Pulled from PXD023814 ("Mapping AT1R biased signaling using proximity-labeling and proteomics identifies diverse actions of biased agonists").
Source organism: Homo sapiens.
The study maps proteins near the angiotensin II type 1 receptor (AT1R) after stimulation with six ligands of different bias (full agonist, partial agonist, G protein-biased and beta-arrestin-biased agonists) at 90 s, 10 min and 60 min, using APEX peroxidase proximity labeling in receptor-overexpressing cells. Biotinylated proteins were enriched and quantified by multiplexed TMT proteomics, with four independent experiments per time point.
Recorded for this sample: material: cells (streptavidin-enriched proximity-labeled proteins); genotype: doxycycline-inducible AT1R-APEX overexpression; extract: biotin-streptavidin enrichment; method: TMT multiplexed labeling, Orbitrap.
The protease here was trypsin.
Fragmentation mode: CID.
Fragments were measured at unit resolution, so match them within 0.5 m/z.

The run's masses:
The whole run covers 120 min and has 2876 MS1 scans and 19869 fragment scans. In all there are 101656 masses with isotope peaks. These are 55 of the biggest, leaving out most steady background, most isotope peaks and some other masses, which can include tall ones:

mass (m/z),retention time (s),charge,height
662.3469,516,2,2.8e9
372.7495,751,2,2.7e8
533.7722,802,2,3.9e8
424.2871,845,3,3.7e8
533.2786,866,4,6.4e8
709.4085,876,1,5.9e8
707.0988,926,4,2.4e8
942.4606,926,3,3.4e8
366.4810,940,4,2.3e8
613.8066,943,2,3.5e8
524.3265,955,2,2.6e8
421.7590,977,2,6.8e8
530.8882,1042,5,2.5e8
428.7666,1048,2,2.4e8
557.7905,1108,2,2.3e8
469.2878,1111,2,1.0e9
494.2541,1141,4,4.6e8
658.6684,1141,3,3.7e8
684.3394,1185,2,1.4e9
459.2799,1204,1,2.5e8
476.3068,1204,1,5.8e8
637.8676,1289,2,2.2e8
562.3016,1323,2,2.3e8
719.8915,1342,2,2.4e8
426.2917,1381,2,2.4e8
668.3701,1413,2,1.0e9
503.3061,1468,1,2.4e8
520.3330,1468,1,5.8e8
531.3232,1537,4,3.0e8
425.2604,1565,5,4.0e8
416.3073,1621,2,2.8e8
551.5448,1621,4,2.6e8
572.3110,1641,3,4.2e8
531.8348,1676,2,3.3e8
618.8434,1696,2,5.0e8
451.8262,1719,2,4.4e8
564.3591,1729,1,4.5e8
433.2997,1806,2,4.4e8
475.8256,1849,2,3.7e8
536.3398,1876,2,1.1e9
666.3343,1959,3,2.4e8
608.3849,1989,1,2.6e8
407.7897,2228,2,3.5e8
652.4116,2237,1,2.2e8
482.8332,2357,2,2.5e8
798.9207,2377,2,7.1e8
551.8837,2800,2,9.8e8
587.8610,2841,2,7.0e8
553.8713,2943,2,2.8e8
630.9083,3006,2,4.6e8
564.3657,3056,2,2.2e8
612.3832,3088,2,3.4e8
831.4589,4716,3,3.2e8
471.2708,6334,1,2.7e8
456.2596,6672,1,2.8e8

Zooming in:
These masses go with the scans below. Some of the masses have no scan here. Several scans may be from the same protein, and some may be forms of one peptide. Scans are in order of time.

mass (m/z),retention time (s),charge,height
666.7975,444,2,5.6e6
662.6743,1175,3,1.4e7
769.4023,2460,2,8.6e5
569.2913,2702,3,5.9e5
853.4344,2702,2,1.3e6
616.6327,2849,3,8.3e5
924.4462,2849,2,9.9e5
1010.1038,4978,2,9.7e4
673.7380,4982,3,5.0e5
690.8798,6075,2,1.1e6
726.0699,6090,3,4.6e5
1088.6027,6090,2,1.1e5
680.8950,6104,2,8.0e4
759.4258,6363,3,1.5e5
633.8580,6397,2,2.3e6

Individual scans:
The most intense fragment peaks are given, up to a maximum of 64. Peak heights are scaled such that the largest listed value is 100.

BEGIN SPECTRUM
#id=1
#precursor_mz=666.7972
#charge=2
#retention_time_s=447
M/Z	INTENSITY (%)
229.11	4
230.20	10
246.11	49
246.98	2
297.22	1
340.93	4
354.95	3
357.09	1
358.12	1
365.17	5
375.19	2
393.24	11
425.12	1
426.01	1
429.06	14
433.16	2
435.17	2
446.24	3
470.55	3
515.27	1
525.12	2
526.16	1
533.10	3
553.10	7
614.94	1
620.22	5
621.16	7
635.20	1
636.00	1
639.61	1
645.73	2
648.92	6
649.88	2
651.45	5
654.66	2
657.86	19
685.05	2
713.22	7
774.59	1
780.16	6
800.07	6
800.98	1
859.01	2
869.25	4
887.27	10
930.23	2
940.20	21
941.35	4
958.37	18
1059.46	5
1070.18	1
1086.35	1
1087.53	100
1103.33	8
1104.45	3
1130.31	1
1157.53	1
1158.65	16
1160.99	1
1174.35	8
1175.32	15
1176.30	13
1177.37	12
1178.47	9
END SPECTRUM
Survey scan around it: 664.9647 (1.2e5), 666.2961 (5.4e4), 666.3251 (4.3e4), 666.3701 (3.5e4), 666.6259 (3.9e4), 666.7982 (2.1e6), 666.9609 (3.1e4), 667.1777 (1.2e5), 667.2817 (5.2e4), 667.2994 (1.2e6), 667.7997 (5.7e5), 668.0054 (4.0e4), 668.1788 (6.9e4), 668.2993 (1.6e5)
Marked peaks:
1087.53	b7
246.11	y2
940.20	y8
657.86	precursor-H2O²⁺
958.37	b6
1158.65	b8
429.06	y4-NH3
393.24	b1
887.27	b5
713.22	b3
553.10	b2
780.16	y7
800.07	b4
1059.46	a7
620.22	y6
365.17	a1
229.11	y2-NH3
869.25	b5-H2O
941.35	y8 iso1
470.55	y8²⁺
533.10	y5
446.24	y4
930.23	a6
685.05	a3
525.12	a2
800.98	b4 iso1
ID: [+229.1629]-YC[+57.0215]C[+57.0215]SSAEAR, almost certain, 99%
From: Protein shisa-2 homolog (SHISA2, Q6UWI4)

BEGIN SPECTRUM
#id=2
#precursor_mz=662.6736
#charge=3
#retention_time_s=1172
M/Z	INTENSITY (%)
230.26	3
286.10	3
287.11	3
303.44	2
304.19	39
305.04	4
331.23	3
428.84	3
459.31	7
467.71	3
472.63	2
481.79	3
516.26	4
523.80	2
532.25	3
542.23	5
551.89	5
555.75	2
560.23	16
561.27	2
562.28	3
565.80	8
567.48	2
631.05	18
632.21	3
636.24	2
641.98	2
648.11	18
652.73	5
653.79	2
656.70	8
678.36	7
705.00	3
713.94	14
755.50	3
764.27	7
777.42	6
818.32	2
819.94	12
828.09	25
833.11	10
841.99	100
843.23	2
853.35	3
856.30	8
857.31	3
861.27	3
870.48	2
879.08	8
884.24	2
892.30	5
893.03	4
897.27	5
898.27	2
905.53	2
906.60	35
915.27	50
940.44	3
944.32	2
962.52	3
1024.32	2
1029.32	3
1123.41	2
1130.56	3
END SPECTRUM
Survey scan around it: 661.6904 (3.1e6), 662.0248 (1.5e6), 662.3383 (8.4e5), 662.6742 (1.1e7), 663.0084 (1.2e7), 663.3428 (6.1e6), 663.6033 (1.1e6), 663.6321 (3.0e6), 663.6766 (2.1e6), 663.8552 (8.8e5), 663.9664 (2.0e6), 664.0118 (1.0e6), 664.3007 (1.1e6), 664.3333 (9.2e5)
Marked peaks: no assignments
ID: unidentified

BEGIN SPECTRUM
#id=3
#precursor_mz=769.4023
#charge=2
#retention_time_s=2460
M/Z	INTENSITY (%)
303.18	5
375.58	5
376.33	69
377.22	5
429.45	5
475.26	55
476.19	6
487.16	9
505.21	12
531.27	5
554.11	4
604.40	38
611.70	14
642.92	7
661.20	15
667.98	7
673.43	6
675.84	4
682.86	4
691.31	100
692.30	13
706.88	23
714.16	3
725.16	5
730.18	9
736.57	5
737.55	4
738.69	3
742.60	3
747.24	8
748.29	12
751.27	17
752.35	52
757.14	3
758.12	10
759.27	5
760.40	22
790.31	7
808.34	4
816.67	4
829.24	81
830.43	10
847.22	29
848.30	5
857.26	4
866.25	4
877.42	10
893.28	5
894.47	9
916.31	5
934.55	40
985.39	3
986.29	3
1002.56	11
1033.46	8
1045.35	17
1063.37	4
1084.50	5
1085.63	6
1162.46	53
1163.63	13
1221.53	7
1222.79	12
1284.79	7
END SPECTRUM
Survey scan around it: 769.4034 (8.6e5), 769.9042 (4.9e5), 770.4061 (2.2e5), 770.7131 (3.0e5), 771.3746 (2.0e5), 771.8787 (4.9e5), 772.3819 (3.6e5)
Marked peaks:
691.31	y4
829.24	b8-H2O
376.33	y1
475.26	y2
1162.46	b11 or y9
934.55	y7
604.40	y3
847.22	b8
760.40	precursor-H2O²⁺
1045.35	b10-H2O
661.20	b6
692.30	y4 iso1
505.21	b4
748.29	b7
877.42	y6
830.43	b8-H2O iso1
730.18	b7-H2O
487.16	b4-H2O
1033.46	y8
790.31	y5
673.43	y4-H2O
476.19	y2 iso1
848.30	b8 iso1
377.22	y1 iso1
682.86	y11²⁺
1063.37	b10
ID: [+42.0106]-MTTEVGSVSEVK[+229.1629], almost certain, 99%
From: Band 4.1-like protein 2 (EPB41L2, O43491)

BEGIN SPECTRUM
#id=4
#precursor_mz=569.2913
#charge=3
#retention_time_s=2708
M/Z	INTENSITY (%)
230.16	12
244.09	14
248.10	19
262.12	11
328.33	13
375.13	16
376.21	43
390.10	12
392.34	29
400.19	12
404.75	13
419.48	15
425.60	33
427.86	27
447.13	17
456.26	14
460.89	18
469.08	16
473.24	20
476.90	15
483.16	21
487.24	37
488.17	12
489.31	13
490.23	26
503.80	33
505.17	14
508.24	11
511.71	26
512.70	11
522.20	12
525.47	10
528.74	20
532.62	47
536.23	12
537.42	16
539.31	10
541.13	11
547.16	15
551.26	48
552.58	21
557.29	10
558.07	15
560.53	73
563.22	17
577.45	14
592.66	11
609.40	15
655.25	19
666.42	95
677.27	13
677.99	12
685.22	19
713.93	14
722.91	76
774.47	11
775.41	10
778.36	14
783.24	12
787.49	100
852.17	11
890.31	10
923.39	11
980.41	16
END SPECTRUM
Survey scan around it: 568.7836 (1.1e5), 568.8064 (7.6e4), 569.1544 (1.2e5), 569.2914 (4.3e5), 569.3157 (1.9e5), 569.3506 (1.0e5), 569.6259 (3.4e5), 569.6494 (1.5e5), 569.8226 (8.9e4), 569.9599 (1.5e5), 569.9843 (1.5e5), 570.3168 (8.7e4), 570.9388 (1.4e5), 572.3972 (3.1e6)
Marked peaks:
787.49	b13²⁺
666.42	b11²⁺
722.91	b12²⁺
487.24	b3
427.86	b7²⁺
528.74	b9²⁺
655.25	b5
375.13	y3
400.19	b2
488.17	b3 iso1
522.20	y4
923.39	y8
262.12	y2
ID: [+229.1629]-GLSPAQADSQFLEN, highly likely, 90%
From: Band 4.1-like protein 2 (EPB41L2, O43491)

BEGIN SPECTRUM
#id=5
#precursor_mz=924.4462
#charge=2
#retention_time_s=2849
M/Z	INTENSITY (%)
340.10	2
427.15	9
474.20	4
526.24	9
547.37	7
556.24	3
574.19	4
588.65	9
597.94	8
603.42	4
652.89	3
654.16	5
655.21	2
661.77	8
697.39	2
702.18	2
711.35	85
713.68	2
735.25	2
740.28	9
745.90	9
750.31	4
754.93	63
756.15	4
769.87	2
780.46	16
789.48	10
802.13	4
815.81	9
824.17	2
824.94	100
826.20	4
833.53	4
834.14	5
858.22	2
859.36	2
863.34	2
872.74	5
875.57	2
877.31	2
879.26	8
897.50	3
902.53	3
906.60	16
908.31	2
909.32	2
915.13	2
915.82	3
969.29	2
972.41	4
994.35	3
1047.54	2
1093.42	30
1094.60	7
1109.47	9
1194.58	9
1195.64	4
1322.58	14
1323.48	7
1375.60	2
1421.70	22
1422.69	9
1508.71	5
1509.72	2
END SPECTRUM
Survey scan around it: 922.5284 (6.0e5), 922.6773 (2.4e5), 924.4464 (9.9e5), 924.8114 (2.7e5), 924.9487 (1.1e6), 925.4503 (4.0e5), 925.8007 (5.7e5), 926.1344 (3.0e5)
Marked peaks:
1093.42	b8
1421.70	b11
1322.58	b10
427.15	y4
1422.69	b11 iso1
526.24	y5
1194.58	b9
879.26	b6
1094.60	b8 iso1
1323.48	b10 iso1
1508.71	b12
654.16	y6
750.31	b5
1195.64	b9 iso1
603.42	b4
474.20	a3
994.35	b7
1509.72	b12 iso1
969.29	y9
655.21	y6 iso1
340.10	y3
ID: [+229.1629]-NASTFEDVTQVSSAY, almost certain, 99%
From: Src substrate cortactin (CTTN, Q14247)

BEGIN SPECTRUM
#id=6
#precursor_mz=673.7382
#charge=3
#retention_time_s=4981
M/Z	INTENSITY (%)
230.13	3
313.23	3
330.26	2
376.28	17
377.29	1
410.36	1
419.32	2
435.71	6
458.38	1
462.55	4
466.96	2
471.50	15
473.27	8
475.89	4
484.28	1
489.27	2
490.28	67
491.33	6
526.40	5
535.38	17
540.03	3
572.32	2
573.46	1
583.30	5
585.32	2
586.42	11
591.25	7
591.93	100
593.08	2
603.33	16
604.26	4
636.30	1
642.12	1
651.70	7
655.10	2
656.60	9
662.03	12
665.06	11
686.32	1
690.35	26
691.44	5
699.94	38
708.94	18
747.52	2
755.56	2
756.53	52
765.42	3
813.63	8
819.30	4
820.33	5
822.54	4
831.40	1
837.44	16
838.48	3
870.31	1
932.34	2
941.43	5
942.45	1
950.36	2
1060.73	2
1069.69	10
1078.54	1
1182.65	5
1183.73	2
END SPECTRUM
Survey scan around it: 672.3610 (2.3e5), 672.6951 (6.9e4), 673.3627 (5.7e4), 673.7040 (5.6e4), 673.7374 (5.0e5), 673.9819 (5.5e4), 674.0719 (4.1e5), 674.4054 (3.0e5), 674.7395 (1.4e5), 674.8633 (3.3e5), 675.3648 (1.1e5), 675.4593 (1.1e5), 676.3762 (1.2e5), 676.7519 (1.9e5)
Marked peaks:
591.93	b10²⁺
490.28	y2
756.53	b13-H2O²⁺
699.94	b12-H2O²⁺
690.35	y4
376.28	y1
535.38	b9²⁺
603.33	y3
837.44	y5
471.50	b8²⁺
586.42	b4
1069.69	b9
656.60	b11-H2O²⁺
473.27	y2-NH3
435.71	b7²⁺
491.33	y2 iso1
941.43	b8
526.40	b9-H2O²⁺
1182.65	b10
691.44	y4 iso1
604.26	y3 iso1
822.54	b14²⁺
475.89	y6²⁺
540.03	y7²⁺
765.42	b13²⁺
838.48	y5 iso1
419.32	y5²⁺
1183.73	b10 iso1
942.45	b8 iso1
377.29	y1 iso1
ID: [+229.1629]-SLGVLNGAQLFSLNK[+229.1629], almost certain, 99%
From: Epidermal growth factor receptor kinase substrate 8 (EPS8, Q12929)

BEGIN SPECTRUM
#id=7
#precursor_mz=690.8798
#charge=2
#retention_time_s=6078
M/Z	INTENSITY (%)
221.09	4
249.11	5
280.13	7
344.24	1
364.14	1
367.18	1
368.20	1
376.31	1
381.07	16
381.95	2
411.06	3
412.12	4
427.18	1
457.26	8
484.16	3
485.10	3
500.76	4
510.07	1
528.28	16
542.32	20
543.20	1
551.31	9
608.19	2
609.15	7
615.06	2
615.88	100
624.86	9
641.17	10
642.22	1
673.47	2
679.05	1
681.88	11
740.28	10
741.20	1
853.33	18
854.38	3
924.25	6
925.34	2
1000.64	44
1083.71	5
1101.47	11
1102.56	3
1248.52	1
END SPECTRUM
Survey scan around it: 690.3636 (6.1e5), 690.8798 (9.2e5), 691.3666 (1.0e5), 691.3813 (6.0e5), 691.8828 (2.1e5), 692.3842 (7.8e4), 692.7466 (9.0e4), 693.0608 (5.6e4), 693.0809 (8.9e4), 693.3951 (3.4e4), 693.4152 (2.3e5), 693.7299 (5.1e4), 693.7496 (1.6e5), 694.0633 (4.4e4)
Marked peaks:
1000.64	b6
853.33	b5
528.28	y4
381.07	y3
681.88	precursor-H2O²⁺
1101.47	b7
740.28	b4
641.17	y5
457.26	b2
280.13	y2
924.25	y7
854.38	b5 iso1
1102.56	b7 iso1
381.95	y3 iso1
925.34	y7 iso1
741.20	b4 iso1
642.22	y5 iso1
ID: [+229.1629]-NLPWLFTFN, almost certain, 99%
From: Band 4.1-like protein 2 (EPB41L2, O43491)

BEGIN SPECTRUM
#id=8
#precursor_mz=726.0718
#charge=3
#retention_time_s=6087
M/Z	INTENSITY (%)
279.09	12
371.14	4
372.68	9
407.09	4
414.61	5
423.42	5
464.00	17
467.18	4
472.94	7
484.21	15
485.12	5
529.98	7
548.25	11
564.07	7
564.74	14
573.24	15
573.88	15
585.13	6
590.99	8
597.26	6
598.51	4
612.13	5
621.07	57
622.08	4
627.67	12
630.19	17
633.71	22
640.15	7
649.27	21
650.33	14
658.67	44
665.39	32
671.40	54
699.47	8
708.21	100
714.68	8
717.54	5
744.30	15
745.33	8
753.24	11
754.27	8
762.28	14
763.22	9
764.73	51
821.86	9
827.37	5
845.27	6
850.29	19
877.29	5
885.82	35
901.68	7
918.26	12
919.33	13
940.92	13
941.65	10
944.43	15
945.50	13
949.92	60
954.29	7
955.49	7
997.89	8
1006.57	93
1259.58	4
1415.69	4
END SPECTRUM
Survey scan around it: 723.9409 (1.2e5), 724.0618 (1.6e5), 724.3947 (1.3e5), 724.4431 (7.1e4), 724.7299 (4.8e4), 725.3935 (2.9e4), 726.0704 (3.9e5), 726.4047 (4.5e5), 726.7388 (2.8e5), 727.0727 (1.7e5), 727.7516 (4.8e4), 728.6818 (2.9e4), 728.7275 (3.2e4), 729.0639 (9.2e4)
Marked peaks:
708.21	b12²⁺
949.92	b17²⁺
621.07	b10-H2O²⁺
764.73	b13²⁺
658.67	b11²⁺
885.82	b16²⁺
649.27	y6
850.29	b15²⁺
630.19	b10²⁺
573.24	b9²⁺
744.30	b5
944.43	b7
762.28	y7
918.26	y9
279.09	y2
548.25	b3
821.86	b14²⁺
372.68	b5²⁺ or y7-H2O²⁺
763.22	y7 iso1
845.27	b6
827.37	b6-H2O
1415.69	y14-NH3
407.09	y3
ID: [+229.1629]-GFNPVTVNSLGVLNGAQLF, highly likely, 90%
From: Epidermal growth factor receptor kinase substrate 8 (EPS8, Q12929)

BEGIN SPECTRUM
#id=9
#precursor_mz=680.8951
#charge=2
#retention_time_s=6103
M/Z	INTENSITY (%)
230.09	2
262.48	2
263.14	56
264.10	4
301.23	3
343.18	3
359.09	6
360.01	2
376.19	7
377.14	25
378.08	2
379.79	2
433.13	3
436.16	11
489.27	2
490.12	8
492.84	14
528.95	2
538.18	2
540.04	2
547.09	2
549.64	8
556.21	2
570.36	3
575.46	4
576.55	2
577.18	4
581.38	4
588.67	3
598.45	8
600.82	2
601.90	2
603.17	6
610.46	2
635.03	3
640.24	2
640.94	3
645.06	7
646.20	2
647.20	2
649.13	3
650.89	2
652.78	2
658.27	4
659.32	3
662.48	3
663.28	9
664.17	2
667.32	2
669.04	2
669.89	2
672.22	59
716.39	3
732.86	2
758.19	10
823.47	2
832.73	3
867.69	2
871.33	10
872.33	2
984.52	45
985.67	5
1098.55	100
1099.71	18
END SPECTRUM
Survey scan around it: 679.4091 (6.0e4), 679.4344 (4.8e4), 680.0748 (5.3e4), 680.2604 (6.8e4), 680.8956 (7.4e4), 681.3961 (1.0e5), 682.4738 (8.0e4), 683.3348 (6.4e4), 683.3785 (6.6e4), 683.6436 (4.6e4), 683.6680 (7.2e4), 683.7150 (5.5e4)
Marked peaks:
1098.55	b8
672.22	precursor-H2O²⁺
263.14	y2
984.52	y9 or b7
377.14	b1 or y3
1099.71	b8 iso1
758.19	b5
871.33	b6
490.12	y4
603.17	y5
359.09	y3-H2O
716.39	y6
872.33	b6 iso1
ID: [+229.1629]-FPGNLLLNPF, almost certain, 99%
From: TRPM8 channel-associated factor 1 (TCAF1, Q9Y4C2)

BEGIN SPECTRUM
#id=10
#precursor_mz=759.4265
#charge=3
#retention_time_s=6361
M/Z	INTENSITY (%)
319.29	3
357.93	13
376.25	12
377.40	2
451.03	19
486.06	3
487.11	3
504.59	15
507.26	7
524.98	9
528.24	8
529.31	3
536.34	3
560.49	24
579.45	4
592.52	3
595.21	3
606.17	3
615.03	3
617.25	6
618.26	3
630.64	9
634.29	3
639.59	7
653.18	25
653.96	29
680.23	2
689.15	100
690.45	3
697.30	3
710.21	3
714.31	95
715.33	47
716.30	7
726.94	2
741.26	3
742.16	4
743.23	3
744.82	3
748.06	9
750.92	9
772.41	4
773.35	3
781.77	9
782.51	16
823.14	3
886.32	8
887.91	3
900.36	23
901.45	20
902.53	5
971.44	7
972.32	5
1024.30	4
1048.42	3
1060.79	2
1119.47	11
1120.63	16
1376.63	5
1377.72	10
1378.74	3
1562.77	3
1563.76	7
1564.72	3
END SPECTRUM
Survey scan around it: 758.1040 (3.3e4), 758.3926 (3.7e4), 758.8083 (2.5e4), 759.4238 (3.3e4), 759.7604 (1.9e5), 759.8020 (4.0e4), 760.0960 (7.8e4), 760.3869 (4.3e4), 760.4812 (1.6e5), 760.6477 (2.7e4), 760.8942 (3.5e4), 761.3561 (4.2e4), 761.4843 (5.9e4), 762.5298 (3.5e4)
Marked peaks:
689.15	b10²⁺
714.31	y4
715.33	y4 iso1
653.18	b9²⁺
560.49	b8²⁺
900.36	y5
451.03	y5²⁺
357.93	y4²⁺
376.25	y1
1119.47	b8
781.77	b11²⁺
524.98	b7²⁺
528.24	b3
971.44	y6
617.25	y3
1376.63	b10
972.32	y6 iso1
772.41	b5
579.45	y7²⁺
615.03	y8²⁺
529.31	b3 iso1
1562.77	b11
697.30	y4-NH3
1048.42	b7
377.40	y1 iso1
ID: [+229.1629]-NLAPFFEAWAWPIQK[+229.1629], almost certain, 99%
From: TRPM8 channel-associated factor 1 (TCAF1, Q9Y4C2)

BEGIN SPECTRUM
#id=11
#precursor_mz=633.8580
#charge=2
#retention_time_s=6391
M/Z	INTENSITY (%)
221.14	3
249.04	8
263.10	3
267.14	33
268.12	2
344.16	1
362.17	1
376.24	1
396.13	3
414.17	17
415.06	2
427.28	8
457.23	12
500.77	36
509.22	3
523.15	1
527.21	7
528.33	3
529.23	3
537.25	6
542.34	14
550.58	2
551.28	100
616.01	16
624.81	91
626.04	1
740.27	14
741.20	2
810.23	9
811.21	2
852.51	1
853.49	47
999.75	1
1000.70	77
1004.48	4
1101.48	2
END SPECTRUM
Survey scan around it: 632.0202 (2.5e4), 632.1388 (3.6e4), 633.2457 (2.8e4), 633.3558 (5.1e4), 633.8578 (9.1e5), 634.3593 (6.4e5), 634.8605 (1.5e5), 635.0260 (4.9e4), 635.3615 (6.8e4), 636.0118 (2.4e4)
Against scan 7, the neutral mass is about 114.04 Da lighter. Recurring here: scan 7's b2, b4, b5 and b6. Shifted by that mass: scan 7's y3 to 267.14 (y2 here), y4 to 414.17 (y3 here), y5 to 527.21 (y4 here), y7 to 810.23 (y6 here).
Marked peaks:
624.81	precursor-H2O²⁺
1000.70	b6
853.49	b5
267.14	y2
414.17	y3
740.27	b4
457.23	b2
810.23	y6
249.04	y2-H2O
527.21	y4
537.25	b3-NH3
509.22	y4-H2O
396.13	y3-H2O
811.21	y6 iso1
415.06	y3 iso1
741.20	b4 iso1
344.16	b1
ID: [+229.1629]-NLPWLFTF, almost certain, 99%
From: Band 4.1-like protein 2 (EPB41L2, O43491)

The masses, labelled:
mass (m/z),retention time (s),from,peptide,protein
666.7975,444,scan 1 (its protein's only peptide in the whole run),[+229.1629]-YC[+57.0215]C[+57.0215]SSAEAR,SHISA2 (rests on one peptide)
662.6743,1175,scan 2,no label,-
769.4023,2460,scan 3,[+42.0106]-MTTEVGSVSEVK[+229.1629],EPB41L2
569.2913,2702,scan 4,[+229.1629]-GLSPAQADSQFLEN,EPB41L2
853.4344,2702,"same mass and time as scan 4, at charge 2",[+229.1629]-GLSPAQADSQFLEN,EPB41L2
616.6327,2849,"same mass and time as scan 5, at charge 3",[+229.1629]-NASTFEDVTQVSSAY,CTTN
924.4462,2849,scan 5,[+229.1629]-NASTFEDVTQVSSAY,CTTN
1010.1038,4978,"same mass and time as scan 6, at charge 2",[+229.1629]-SLGVLNGAQLFSLNK[+229.1629],EPS8
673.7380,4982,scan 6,[+229.1629]-SLGVLNGAQLFSLNK[+229.1629],EPS8
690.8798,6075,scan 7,[+229.1629]-NLPWLFTFN,EPB41L2
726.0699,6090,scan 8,[+229.1629]-GFNPVTVNSLGVLNGAQLF,EPS8
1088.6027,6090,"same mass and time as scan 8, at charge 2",[+229.1629]-GFNPVTVNSLGVLNGAQLF,EPS8
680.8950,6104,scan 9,[+229.1629]-FPGNLLLNPF,TCAF1
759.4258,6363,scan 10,[+229.1629]-NLAPFFEAWAWPIQK[+229.1629],TCAF1
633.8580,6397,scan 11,[+229.1629]-NLPWLFTF,EPB41L2

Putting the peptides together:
- Scans 3, 4, 7 and 11: 4 peptides of Band 4.1-like protein 2 (EPB41L2, O43491). These scans cover residues 1-12, 285-293 and 384-397 of its 1005 residues.
- Scans 6 and 8: 2 peptides of Epidermal growth factor receptor kinase substrate 8 (EPS8, Q12929). These scans cover residues 738-760 of its 822 residues.
- Scans 9 and 10: 2 peptides of TRPM8 channel-associated factor 1 (TCAF1, Q9Y4C2). These scans cover residues 379-388 and 880-894 of its 921 residues.